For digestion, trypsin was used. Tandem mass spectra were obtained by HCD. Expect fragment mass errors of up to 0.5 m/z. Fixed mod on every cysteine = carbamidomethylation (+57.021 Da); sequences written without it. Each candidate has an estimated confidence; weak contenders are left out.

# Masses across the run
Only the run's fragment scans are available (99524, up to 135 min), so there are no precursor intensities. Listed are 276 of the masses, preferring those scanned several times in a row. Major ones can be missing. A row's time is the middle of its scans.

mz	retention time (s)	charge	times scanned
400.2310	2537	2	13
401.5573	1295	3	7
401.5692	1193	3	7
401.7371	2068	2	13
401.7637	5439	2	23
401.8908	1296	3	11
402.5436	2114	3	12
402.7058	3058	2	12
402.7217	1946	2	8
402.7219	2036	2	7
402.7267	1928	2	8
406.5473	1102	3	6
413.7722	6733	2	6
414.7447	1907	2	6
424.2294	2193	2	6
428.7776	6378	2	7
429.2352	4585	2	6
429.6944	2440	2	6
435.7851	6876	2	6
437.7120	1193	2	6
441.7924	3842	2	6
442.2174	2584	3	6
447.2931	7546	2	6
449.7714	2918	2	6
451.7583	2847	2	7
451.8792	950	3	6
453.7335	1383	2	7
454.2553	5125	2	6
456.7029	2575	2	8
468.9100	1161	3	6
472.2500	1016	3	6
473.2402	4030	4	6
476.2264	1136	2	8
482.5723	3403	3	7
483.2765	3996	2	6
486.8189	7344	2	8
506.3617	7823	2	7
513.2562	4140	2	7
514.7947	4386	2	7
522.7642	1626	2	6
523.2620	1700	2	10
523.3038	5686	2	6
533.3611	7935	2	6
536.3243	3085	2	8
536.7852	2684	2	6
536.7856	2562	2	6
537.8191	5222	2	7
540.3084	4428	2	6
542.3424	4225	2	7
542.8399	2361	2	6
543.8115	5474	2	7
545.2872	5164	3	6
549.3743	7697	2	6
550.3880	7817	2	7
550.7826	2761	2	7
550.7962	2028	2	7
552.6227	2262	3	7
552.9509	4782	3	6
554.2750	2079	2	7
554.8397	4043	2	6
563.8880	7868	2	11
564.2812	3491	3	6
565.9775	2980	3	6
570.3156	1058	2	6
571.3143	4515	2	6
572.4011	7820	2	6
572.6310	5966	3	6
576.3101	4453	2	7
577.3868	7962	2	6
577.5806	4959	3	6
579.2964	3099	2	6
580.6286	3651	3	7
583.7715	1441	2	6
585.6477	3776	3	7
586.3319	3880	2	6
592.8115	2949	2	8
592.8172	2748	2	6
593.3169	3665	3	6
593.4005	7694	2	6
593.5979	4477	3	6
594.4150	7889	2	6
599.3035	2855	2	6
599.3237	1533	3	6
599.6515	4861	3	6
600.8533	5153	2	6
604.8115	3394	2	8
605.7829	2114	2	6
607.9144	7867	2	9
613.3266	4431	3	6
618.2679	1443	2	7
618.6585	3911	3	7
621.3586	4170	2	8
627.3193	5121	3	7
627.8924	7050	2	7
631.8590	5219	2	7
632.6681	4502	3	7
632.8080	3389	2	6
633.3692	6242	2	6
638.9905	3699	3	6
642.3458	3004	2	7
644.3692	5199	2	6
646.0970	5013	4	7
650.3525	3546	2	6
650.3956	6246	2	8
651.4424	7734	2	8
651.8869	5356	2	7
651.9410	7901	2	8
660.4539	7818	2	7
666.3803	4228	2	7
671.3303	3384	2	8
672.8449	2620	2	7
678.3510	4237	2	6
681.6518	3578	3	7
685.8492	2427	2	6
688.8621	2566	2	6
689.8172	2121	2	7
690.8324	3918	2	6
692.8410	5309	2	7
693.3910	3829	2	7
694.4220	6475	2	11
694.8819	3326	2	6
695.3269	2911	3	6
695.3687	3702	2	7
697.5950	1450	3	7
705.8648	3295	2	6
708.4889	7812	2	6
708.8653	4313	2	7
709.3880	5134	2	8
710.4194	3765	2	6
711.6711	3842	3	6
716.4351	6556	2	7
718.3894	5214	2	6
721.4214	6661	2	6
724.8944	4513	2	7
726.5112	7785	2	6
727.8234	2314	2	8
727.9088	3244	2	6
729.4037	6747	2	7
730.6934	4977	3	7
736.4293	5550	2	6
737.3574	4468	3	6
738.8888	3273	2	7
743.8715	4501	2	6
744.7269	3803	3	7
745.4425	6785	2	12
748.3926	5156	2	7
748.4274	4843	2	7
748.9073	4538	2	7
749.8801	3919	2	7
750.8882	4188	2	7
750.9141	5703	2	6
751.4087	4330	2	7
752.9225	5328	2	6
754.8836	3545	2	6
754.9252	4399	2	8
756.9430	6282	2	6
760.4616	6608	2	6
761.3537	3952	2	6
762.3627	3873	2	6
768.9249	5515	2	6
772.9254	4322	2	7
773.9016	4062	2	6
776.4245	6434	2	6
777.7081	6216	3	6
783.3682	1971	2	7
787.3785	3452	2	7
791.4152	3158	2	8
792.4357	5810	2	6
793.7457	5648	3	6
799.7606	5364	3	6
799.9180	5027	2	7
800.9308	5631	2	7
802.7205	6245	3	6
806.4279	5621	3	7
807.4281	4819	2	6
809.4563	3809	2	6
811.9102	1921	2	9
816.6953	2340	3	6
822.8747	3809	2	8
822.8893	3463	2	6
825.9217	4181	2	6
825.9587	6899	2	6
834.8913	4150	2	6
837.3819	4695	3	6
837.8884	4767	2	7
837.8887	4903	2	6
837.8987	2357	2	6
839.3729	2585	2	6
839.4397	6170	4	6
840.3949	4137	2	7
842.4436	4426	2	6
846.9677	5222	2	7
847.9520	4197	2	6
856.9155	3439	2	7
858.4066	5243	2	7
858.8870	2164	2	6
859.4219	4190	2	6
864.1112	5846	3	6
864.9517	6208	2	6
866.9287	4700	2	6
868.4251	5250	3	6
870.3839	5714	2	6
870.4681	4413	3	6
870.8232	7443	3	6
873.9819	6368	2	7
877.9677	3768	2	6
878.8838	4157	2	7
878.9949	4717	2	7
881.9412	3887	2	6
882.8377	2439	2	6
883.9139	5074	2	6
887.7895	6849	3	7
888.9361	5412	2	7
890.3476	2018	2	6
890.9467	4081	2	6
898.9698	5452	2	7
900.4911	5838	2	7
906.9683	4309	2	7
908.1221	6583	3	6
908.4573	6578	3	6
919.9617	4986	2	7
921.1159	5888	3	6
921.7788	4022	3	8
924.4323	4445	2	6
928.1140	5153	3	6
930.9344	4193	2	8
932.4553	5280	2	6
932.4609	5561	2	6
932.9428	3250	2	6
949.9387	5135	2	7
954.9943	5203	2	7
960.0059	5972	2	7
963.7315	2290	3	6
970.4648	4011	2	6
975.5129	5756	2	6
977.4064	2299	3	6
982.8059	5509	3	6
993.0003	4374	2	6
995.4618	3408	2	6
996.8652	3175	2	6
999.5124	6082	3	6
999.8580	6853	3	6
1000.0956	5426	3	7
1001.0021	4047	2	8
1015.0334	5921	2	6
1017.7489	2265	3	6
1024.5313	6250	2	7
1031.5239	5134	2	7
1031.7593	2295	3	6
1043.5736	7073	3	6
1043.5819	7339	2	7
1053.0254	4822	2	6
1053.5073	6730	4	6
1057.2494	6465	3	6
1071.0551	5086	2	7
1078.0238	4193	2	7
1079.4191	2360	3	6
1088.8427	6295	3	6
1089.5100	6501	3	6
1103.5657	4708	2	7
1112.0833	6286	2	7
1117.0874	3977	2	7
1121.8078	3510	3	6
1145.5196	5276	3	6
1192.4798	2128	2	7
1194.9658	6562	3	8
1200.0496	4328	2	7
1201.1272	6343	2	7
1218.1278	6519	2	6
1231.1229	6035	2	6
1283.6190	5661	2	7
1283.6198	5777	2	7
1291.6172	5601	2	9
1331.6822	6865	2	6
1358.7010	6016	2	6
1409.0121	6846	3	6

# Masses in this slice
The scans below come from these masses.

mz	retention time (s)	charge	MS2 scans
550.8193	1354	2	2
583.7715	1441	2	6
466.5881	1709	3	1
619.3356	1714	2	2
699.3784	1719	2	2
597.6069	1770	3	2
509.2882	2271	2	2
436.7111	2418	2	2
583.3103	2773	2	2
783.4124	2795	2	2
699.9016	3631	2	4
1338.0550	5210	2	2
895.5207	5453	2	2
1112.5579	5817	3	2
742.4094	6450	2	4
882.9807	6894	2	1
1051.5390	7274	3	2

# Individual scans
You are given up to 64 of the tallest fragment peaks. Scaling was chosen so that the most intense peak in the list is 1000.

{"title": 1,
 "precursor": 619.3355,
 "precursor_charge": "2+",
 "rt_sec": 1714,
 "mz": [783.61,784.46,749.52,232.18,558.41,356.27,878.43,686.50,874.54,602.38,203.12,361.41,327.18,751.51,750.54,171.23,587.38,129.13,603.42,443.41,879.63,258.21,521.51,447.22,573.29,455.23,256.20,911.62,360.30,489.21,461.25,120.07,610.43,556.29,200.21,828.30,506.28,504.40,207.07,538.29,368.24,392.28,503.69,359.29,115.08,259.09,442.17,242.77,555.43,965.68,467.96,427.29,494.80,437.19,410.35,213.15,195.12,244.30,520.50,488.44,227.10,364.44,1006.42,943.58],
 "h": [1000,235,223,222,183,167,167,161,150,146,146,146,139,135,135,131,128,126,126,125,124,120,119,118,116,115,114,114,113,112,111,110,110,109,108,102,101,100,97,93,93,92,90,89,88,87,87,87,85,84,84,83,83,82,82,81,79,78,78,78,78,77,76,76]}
Shortlist:
- VGVAQPGAPAQSR, probability 0.99
Ions assigned:
ion	m/z
a2	129.13
y2-H2O	244.30
b3	256.20
b4	327.18
y8++	392.28
a5	427.29
y4-H2O	443.41
b5	455.23
y4	461.25
y5	558.41
p-H2O++	610.43
y7	686.50
y8	783.61
y8 13C	784.46
y9	911.62

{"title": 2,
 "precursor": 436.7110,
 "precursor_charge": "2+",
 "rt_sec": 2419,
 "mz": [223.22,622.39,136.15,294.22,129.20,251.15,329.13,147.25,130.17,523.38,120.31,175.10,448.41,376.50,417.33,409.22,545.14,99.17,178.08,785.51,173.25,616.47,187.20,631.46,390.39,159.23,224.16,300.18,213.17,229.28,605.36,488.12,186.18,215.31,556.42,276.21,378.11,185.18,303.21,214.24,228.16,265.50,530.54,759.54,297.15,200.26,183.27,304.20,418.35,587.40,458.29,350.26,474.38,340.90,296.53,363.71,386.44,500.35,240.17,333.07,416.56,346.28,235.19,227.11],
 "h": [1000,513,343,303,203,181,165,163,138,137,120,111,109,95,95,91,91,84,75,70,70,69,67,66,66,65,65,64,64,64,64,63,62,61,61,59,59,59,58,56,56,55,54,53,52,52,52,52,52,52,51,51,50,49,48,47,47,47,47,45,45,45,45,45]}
Shortlist:
- SYVNDFK, probability 0.99
Ions assigned:
ion	m/z
Imm-F	120.31
y1-H2O	129.20
Imm-Y	136.15
y1	147.25
a2	223.22
b2	251.15
y2-H2O	276.21
y2	294.22
b3	350.26
y3	409.22
y4	523.38
y5-NH3	605.36
y5	622.39
y6	785.51

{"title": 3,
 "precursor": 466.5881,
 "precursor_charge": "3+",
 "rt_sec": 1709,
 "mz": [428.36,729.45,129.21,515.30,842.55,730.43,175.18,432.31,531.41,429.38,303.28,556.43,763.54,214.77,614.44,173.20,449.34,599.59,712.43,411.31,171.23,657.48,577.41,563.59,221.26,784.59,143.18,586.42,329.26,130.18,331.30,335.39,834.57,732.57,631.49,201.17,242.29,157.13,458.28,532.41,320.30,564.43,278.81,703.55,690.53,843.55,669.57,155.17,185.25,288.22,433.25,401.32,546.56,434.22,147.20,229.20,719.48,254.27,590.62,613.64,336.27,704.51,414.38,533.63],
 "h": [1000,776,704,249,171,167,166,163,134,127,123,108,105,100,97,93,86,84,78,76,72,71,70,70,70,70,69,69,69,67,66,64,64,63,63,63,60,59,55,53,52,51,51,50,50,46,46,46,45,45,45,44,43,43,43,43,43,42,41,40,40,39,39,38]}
Shortlist:
- RGDEGVDLKPGVR, probability 0.99
Ions assigned:
ion	m/z
a1	129.21
y1	175.18
y4++	214.77
b3	329.26
y3	331.30
y6++	335.39
y4-NH3	411.31
y4	428.36
y4 13C	429.38
b4	458.28
b5	515.30
y5	556.43
b6	614.44
y6	669.57
b7	729.45
b7 13C	730.43
y7	784.59
b8	842.55
b8 13C	843.55

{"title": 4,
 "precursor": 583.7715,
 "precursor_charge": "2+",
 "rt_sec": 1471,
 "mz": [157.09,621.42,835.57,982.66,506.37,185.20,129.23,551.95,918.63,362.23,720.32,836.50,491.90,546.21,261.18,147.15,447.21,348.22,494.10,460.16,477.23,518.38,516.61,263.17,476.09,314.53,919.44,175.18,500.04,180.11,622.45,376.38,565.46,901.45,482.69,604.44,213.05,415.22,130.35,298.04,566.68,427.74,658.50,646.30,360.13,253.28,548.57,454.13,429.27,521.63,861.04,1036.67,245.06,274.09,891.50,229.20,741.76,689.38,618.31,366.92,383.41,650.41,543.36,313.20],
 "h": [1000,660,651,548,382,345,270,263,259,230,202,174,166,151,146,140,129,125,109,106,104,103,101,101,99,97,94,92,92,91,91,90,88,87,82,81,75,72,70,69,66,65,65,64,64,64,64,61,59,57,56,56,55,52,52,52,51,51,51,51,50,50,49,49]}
Shortlist:
- ALM[+15.9949]DVDGTSNK, probability 0.99
Ions assigned:
ion	m/z
y1-H2O	129.23
y1	147.15
a2	157.09
b2	185.20
y2	261.18
y3	348.22
b4-H2O	429.27
b4	447.21
y9++	491.90
y5	506.37
b5	546.21
y10++	548.57
y6	621.42
y6 13C	622.45
y7	720.32
y8	835.57
y8 13C	836.50
y9	982.66

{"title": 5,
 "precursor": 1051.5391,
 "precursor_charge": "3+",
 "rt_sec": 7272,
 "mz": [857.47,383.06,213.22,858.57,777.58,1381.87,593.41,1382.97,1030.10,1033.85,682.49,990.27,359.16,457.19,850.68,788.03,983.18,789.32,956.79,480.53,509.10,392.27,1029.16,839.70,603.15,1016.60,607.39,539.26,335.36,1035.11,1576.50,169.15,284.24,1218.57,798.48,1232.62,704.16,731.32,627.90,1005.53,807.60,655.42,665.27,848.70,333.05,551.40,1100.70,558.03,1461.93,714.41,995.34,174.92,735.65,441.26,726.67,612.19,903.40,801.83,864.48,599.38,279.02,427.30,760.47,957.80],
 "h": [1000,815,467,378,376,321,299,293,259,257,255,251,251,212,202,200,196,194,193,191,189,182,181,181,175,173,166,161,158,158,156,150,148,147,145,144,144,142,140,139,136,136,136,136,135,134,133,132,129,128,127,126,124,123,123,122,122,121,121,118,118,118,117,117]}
Shortlist:
- LGIPVIALADTDSDPDVIDYIVPGNDDAIR, probability 0.90
Ions assigned:
ion	m/z
y1	174.92
b3	284.24
y3	359.16
b5	480.53
b6	593.41
y7	760.47
b8	777.58
b9	848.70
y8	857.47
y8 13C	858.57
b18++	903.40
b20-H2O++	1033.85
y11	1232.62
b14	1381.87
b14 13C	1382.97

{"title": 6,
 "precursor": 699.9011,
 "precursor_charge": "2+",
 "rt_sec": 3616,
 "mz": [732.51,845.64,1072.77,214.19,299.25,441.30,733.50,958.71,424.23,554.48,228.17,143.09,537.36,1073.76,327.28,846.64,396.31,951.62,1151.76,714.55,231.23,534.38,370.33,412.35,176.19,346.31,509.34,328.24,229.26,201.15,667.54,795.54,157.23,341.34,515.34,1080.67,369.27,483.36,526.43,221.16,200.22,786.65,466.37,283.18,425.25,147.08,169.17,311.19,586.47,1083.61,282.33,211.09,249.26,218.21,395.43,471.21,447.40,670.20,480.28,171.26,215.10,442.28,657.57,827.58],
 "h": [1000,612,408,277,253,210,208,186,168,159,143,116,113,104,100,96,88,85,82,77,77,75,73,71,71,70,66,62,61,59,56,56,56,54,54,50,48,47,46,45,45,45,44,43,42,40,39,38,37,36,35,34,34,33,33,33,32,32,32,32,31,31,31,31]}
Shortlist:
- AAAINIIPTSTGAAK, probability 0.99
Ions assigned:
ion	m/z
b2	143.09
y1	147.08
y2-H2O	200.22
y2-NH3	201.15
b3	214.19
y2	218.21
a4	299.25
b4	327.28
y4	346.31
b5-NH3	424.23
b5-NH3 13C	425.25
b5	441.30
b5 13C	442.28
y5	447.40
a6	526.43
y6	534.38
b6-NH3	537.36
b6	554.48
b7	667.54
y8-H2O	714.55
y8	732.51
y8 13C	733.50
y9-H2O	827.58
y9	845.64
y9 13C	846.64
y10	958.71
y11	1072.77
y11 13C	1073.76

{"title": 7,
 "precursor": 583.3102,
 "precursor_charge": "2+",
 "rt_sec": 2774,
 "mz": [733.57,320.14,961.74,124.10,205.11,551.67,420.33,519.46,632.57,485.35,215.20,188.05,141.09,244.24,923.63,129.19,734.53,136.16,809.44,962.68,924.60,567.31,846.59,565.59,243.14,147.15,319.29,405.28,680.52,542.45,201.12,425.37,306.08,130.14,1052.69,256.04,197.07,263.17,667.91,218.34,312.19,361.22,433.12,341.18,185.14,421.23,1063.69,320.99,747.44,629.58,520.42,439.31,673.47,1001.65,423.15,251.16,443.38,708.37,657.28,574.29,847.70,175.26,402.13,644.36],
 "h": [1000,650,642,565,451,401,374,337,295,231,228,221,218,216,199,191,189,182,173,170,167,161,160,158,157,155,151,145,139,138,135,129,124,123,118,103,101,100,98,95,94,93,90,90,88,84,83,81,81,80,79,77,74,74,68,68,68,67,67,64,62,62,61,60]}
Shortlist:
- GM[+15.9949]DITIVTTAK, probability 0.99
Ions assigned:
ion	m/z
y1-H2O	129.19
y1	147.15
b2	205.11
y2	218.34
y5-H2O++	251.16
y3	319.29
b3	320.14
a4	405.28
y4	420.33
y4 13C	421.23
b4	433.12
y5	519.46
y5 13C	520.42
p-H2O++	574.29
y6	632.57
y7	733.57
y7 13C	734.53
y8	846.59
y8 13C	847.70
y9	961.74
y9 13C	962.68
b10-H2O	1001.65

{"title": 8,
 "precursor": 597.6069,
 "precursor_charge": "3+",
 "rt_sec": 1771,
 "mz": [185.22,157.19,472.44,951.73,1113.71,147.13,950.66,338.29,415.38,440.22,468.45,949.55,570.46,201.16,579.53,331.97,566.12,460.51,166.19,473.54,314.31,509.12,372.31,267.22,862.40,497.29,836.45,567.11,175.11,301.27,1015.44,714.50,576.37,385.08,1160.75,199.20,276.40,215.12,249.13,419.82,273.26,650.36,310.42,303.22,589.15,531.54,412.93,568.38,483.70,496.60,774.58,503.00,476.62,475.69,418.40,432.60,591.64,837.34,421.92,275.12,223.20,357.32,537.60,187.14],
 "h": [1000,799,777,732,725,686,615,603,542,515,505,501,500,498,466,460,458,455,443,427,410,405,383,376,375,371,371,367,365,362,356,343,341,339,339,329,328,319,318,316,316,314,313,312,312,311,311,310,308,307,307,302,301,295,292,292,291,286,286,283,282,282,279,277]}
Shortlist:
- IAEHYYGDQM[+15.9949]EYKK, probability 0.99
Ions assigned:
ion	m/z
y1	147.13
a2	157.19
b2	185.22
y2	275.12
b3	314.31
y6++	421.92
b8++	475.69
p-H2O+++	591.64
y5	714.50
b8	949.55

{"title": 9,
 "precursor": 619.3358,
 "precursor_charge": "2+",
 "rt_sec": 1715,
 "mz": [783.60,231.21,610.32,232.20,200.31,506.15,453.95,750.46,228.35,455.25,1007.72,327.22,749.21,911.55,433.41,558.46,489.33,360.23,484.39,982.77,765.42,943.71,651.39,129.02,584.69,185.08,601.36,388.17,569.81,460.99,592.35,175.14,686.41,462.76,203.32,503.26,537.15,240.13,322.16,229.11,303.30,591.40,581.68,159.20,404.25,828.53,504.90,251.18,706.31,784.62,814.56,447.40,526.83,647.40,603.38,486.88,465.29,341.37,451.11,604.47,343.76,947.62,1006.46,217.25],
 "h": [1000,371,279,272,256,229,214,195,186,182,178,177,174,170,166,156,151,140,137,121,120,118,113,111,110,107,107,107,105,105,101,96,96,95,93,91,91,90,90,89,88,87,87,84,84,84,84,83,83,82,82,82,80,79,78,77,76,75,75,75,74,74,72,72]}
The same precursor as scan 1 and at about the same time. The peaks in common include scan 1's b4, b5, y5, y7, y8 and y9.
Shortlist:
- VGVAQPGAPAQSR, probability 0.99
Ions assigned:
ion	m/z
y1	175.14
a3	228.35
b4	327.22
y7++	343.76
b5	455.25
y5	558.46
b7-H2O	591.40
b7-NH3	592.35
p-H2O++	610.32
y7	686.41
y8	783.60
y8 13C	784.62
y9	911.55
y10	982.77

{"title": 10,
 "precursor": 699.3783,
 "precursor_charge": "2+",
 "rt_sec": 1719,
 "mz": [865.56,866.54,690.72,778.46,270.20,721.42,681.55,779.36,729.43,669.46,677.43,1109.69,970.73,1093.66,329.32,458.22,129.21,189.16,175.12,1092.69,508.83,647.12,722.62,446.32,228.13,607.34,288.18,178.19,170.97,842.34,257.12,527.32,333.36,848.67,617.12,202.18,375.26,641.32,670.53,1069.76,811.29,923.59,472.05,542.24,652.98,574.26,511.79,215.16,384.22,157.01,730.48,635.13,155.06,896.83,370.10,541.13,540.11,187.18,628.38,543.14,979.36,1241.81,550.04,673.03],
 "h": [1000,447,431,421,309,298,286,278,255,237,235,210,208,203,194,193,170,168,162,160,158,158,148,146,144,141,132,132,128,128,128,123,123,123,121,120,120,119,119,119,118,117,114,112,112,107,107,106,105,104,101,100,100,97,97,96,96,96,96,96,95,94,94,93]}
Same neutral mass as scan 3, at another charge and at about the same time. The peaks in common include scan 3's b3, b4, b7, b8, y1 and y6.
Shortlist:
- RGDEGVDLKPGVR, probability 0.99
Ions assigned:
ion	m/z
a1	129.21
y1	175.12
b3	329.32
b4	458.22
y6	669.46
y6 13C	670.53
p-H2O++	690.72
b7	729.43
b7 13C	730.48
b8	842.34
y9-NH3	923.59
b9	970.73
y10	1069.76
y12	1241.81

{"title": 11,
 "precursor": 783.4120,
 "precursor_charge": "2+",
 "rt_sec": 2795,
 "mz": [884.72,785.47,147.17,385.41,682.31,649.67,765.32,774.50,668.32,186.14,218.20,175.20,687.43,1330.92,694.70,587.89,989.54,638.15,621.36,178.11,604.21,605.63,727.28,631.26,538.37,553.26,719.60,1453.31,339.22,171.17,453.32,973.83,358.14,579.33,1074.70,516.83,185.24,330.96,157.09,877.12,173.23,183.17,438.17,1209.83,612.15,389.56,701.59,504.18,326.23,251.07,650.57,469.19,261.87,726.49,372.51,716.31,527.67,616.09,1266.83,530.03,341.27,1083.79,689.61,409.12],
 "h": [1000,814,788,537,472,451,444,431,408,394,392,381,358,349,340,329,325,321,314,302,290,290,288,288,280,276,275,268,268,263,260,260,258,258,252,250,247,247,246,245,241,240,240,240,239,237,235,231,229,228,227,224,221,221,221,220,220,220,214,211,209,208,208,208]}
Shortlist:
- LADGPDIVHTETVAK, probability 0.99
Ions assigned:
ion	m/z
y1	147.17
a2	157.09
b2	185.24
y2	218.20
b4-H2O	339.22
y11++	605.63
b7	682.31
p-H2O++	774.50
y7	785.47
y8	884.72
y11	1209.83
y12	1266.83

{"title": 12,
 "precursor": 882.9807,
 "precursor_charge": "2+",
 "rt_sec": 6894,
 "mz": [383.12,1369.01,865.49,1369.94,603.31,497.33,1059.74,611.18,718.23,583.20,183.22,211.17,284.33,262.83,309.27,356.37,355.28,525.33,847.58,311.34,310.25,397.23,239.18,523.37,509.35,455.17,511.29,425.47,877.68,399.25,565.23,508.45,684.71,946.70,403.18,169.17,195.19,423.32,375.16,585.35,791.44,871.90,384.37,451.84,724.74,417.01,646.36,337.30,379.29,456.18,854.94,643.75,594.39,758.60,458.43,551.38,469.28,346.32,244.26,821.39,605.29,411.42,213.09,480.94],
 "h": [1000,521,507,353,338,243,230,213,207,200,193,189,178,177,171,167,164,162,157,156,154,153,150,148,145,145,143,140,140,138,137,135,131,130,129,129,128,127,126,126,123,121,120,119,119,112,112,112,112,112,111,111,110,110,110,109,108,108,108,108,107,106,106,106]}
Shortlist:
- GEPIPLVLLDDPSPFR, probability 0.90
Ions assigned:
ion	m/z
b2-H2O	169.17
b3	284.33
b4-H2O	379.29
b4	397.23
y5-H2O	585.35
y5	603.31
y6	718.23
y8	946.70
y9	1059.74
y12	1369.01
y12 13C	1369.94

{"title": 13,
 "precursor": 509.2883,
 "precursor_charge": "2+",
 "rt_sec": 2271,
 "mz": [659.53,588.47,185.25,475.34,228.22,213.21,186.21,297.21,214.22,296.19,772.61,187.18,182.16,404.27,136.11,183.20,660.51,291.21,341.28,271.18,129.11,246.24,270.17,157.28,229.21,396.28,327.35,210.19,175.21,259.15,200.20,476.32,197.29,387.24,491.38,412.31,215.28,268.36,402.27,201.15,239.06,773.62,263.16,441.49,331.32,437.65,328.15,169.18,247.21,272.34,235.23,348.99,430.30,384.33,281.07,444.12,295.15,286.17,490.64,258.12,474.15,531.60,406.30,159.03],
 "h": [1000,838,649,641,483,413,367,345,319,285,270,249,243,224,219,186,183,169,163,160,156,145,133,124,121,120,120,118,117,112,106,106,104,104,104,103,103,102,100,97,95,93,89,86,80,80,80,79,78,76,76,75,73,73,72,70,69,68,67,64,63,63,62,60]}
Shortlist:
- GSTLALAQTR, probability 0.99
Ions assigned:
ion	m/z
y1-H2O	157.28
y1	175.21
b3-H2O	228.22
b3	246.24
a4	331.32
b4-H2O	341.28
y3	404.27
b5-H2O	412.31
b5	430.30
y4	475.34
y4 13C	476.32
y5	588.47
y6	659.53
y6 13C	660.51
y7	772.61
y7 13C	773.62

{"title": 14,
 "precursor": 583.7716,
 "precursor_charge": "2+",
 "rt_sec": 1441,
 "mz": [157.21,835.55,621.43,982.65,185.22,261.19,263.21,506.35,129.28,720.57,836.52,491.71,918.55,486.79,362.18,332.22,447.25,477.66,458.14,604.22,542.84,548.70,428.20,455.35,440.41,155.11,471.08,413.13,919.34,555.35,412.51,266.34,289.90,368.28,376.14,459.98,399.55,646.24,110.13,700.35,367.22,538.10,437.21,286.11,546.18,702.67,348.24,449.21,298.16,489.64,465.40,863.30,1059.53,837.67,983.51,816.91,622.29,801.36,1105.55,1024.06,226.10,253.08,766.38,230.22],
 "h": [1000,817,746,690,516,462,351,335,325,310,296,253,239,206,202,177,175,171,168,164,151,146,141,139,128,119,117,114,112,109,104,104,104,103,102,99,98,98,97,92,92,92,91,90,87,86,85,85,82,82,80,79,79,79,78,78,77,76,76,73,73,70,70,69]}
The same precursor as scan 4. Shared peaks include scan 4's y2, y3, y5, y6, y7, y8, y9 and y9++.
Shortlist:
- ALM[+15.9949]DVDGTSNK, probability 0.99
Ions assigned:
ion	m/z
y1-H2O	129.28
a2	157.21
b2	185.22
y2	261.19
b3	332.22
y3	348.24
b4	447.25
y4	449.21
y9++	491.71
y5	506.35
b5	546.18
y6	621.43
y6 13C	622.29
b7-H2O	700.35
y7	720.57
b8-H2O	801.36
y8	835.55
y8 13C	836.52
y9	982.65
y9 13C	983.51

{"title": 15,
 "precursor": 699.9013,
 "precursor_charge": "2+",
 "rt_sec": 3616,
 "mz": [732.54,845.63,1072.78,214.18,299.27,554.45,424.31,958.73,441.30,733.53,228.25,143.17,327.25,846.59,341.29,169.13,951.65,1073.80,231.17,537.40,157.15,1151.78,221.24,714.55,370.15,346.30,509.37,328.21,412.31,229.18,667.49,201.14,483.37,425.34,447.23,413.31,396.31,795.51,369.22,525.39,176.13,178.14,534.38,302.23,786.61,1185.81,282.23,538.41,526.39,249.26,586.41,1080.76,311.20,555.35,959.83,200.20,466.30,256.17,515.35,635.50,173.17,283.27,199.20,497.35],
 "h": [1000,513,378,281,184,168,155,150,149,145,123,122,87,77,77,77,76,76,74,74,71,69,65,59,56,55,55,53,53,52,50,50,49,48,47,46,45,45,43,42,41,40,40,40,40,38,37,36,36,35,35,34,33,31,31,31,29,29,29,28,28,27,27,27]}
Same precursor as scan 6 and at about the same time. The peaks in common include that scan's b7, y4, y5, y6, y8, y9, y10 and y11.
Shortlist:
- AAAINIIPTSTGAAK, probability 0.99
Ions assigned:
ion	m/z
b2	143.17
y2-H2O	200.20
y2-NH3	201.14
b3	214.18
a4	299.27
b4	327.25
y4	346.30
b5-NH3	424.31
b5-NH3 13C	425.34
b5	441.30
y5	447.23
y6	534.38
b6-NH3	537.40
b6	554.45
b6 13C	555.35
y7	635.50
b7	667.49
y8-H2O	714.55
y8	732.54
y8 13C	733.53
y9	845.63
y9 13C	846.59
y10	958.73
y10 13C	959.83
y11	1072.78
y11 13C	1073.80
y12	1185.81

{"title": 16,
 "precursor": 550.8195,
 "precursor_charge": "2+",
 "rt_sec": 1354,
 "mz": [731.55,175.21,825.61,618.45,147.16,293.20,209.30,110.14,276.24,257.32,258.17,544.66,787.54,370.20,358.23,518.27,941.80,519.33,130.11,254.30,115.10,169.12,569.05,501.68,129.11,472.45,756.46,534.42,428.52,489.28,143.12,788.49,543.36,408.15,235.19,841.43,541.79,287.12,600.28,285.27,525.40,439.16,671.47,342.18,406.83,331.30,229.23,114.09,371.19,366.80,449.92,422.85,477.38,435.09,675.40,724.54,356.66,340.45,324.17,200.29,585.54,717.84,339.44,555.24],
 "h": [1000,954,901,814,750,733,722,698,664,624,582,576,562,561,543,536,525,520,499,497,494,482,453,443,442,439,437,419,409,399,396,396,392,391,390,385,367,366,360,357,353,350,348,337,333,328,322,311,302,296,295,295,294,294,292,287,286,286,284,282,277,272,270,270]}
Shortlist:
- AANIIVKDEK, probability 0.99
Ions assigned:
ion	m/z
a2	115.10
b2	143.12
y1	147.16
a3	229.23
b3	257.32
y2	276.24
b4	370.20
y7++	422.85
p-H2O++	541.79
y5	618.45
y6	731.55
b8	825.61

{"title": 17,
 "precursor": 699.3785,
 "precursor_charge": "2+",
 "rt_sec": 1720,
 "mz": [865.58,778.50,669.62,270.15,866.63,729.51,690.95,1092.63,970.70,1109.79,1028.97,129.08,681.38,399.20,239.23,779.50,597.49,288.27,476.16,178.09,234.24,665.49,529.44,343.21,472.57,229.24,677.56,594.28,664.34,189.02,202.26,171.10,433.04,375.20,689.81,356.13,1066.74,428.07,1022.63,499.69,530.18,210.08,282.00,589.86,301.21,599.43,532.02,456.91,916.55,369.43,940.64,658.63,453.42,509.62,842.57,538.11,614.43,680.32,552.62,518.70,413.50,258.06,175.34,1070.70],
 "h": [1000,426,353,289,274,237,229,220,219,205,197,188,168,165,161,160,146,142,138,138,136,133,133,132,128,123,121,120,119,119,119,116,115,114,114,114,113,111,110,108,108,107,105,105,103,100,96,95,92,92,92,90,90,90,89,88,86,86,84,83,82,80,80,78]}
Same neutral mass as scan 3, at another charge and at about the same time. Recurring here: scan 3's b6, b7, b8, y1 and y6.
Shortlist:
- RGDEGVDLKPGVR, probability 0.90
Ions assigned:
ion	m/z
y1	175.34
a3	301.21
b6-NH3	597.49
b6	614.43
y6	669.62
b7	729.51
b8	842.57
y9	940.64
b9	970.70

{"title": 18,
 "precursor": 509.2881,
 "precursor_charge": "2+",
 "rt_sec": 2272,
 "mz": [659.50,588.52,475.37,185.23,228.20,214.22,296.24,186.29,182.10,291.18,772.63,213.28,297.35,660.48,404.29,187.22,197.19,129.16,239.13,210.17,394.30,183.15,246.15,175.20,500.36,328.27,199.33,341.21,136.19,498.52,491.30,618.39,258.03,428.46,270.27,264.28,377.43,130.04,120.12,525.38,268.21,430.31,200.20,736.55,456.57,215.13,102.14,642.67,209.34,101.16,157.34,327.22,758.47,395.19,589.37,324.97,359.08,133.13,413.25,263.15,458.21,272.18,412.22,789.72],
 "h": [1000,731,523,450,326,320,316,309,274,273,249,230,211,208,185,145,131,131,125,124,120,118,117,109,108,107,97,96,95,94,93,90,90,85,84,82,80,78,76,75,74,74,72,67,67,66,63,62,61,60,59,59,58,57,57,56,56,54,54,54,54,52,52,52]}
The same precursor as scan 13 and at about the same time. The peaks in common include scan 13's b3, b5, y1, y3, y4, y5, y6 and y7.
Shortlist:
- GSTLALAQTR, probability 0.99
Ions assigned:
ion	m/z
y1	175.20
b3-H2O	228.20
b3	246.15
b4-H2O	341.21
y3	404.29
b5-H2O	412.22
b5	430.31
y4	475.37
p-H2O++	500.36
b6-H2O	525.38
y5	588.52
y5 13C	589.37
y6	659.50
y6 13C	660.48
y7	772.63

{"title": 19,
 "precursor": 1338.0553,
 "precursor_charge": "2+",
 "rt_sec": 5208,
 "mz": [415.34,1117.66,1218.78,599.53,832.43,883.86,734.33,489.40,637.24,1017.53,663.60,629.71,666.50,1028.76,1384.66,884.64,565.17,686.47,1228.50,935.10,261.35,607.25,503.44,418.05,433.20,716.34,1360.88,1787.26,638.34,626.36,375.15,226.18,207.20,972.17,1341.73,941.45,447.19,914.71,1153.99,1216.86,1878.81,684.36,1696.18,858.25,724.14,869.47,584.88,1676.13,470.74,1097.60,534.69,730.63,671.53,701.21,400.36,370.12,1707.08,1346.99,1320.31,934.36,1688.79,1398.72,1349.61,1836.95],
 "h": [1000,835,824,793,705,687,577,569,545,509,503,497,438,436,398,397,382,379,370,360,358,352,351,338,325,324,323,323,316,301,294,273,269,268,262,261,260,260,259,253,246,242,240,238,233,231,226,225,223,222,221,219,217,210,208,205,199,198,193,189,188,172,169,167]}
Shortlist:
- AYENSFSGNQDVM[+15.9949]VM[+15.9949]SPDSDFFR, probability 0.60
Ions assigned:
ion	m/z
a2	207.20
b5	565.17
y5	671.53
a6	684.36
y9	1117.66
y10	1216.86
b15-NH3 or y14-NH3	1688.79

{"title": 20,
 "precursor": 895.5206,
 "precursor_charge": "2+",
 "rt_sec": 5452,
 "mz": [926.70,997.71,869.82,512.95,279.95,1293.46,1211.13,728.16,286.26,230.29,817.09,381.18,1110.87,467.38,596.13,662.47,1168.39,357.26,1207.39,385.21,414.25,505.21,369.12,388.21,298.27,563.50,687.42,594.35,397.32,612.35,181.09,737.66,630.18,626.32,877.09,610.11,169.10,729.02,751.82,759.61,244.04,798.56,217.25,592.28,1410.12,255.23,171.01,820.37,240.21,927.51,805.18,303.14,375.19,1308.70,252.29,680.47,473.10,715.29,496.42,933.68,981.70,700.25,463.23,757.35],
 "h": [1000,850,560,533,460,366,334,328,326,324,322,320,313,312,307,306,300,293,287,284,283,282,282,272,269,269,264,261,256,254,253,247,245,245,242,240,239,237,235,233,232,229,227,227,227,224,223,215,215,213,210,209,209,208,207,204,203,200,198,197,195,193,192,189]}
Shortlist:
- AIPVTVVLAGPCPIVQR, probability 0.99
Ions assigned:
ion	m/z
y2	303.14
b4	381.18
b6-H2O	563.50
y5	612.35
b7-H2O	662.47
b7	680.47
y7	869.82
y8	926.70
y8 13C	927.51
y9	997.71
y10	1110.87
y12	1308.70
y13	1410.12

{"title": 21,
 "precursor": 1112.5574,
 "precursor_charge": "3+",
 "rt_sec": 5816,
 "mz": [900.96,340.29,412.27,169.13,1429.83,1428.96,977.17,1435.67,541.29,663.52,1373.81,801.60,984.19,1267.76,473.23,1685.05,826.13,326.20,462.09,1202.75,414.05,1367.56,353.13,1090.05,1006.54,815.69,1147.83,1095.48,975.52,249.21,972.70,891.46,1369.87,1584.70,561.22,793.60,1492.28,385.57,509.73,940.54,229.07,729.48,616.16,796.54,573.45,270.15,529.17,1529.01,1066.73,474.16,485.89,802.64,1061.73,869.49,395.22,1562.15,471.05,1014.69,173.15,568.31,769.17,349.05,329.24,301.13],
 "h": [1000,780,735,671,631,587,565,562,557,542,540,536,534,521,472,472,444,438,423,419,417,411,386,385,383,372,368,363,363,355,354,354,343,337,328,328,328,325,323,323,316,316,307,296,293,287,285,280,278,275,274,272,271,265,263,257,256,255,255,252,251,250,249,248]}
Shortlist:
- APLANN[+0.9840]GSVLEQSTPNKWPEWDVPGGQLTTK, probability 0.35
- APLANNGSVLEQSTPNKWPEWDVPGGQ[+0.9840]LTTK, probability 0.10
- APLANNGSVLEQSTPN[+0.9840]KWPEWDVPGGQLTTK, probability 0.10
- APLANNGSVLEQ[+0.9840]STPNKWPEWDVPGGQLTTK, probability 0.05
Too few site-determining ions to place the modification firmly.
Ions assigned, assuming the first:
ion	m/z
b2	169.13
y3	349.05
b4	353.13
y4	462.09
y5-NH3	573.45
y8	801.60
y8 13C	802.64
y17++	977.17
b26++	1373.81
y26++	1435.67
y27++	1492.28
y29++	1584.70

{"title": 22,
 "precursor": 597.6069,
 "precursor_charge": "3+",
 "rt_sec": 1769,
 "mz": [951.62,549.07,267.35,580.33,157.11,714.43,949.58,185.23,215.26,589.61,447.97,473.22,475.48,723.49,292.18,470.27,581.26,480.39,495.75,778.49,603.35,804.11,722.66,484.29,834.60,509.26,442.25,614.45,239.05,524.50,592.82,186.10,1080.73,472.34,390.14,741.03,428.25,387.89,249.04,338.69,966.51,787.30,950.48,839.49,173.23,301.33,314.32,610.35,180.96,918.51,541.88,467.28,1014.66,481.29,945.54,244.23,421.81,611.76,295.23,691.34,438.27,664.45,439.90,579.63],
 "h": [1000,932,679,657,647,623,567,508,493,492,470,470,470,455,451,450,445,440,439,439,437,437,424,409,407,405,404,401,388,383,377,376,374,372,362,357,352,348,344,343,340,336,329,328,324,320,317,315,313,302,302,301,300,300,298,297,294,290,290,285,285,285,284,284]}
Same precursor as scan 8 and at about the same time. Shared peaks include that scan's b2, b3, b8, b8++, y5 and y6++.
Shortlist:
- IAEHYYGDQM[+15.9949]EYKK, probability 0.99
Ions assigned:
ion	m/z
a2	157.11
b2	185.23
b3	314.32
y6++	421.81
y3	438.27
b8++	475.48
y9++	589.61
b5	614.45
y5	714.43
y12++	804.11
b7	834.60
y13++	839.49
b8	949.58
b8 13C	950.48
y8	1014.66

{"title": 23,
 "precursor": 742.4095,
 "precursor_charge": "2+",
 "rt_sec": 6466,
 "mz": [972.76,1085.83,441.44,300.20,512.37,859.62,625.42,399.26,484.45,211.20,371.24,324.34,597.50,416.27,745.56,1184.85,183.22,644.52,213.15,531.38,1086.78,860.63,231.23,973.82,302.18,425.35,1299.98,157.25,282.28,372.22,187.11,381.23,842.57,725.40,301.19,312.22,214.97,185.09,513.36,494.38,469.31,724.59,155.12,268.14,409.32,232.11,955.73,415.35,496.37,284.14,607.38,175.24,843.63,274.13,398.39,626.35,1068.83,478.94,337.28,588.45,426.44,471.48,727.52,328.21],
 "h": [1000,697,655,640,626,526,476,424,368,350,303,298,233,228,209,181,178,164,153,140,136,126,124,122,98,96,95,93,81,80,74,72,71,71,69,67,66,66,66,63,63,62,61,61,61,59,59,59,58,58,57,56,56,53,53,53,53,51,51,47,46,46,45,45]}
Shortlist:
- SPDVLLNTLDALGR, probability 0.99
Ions assigned:
ion	m/z
a2 or y1-H2O	157.25
y1	175.24
b2	185.09
b3-H2O	282.28
b3	300.20
y3-NH3	328.21
a4	371.24
b4-H2O	381.23
y4-H2O	398.39
b4	399.26
y4	416.27
a5	484.45
b5-H2O	494.38
b5	512.37
y5	531.38
a6	597.50
b6-H2O	607.38
b6	625.42
b6 13C	626.35
y6	644.52
y7-H2O	727.52
y7	745.56
y8-NH3	842.57
y8	859.62
y8 13C	860.63
y9	972.76
y9 13C	973.82
y10	1085.83
y10 13C	1086.78
y11	1184.85
y12	1299.98

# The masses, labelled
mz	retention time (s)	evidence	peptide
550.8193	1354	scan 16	AANIIVKDEK
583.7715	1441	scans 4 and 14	ALM[+15.9949]DVDGTSNK
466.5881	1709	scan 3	RGDEGVDLKPGVR
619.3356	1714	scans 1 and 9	VGVAQPGAPAQSR
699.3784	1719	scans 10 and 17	RGDEGVDLKPGVR
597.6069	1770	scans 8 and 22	IAEHYYGDQM[+15.9949]EYKK
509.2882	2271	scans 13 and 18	GSTLALAQTR
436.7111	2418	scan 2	SYVNDFK
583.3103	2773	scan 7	GM[+15.9949]DITIVTTAK
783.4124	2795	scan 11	LADGPDIVHTETVAK
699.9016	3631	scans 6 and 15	AAAINIIPTSTGAAK
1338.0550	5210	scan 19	AYENSFSGNQDVM[+15.9949]VM[+15.9949]SPDSDFFR (uncertain)
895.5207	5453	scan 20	AIPVTVVLAGPCPIVQR
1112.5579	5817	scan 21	APLANN[+0.9840]GSVLEQSTPNKWPEWDVPGGQLTTK (only a guess)
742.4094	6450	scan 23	SPDVLLNTLDALGR
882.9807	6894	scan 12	GEPIPLVLLDDPSPFR
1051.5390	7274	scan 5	LGIPVIALADTDSDPDVIDYIVPGNDDAIR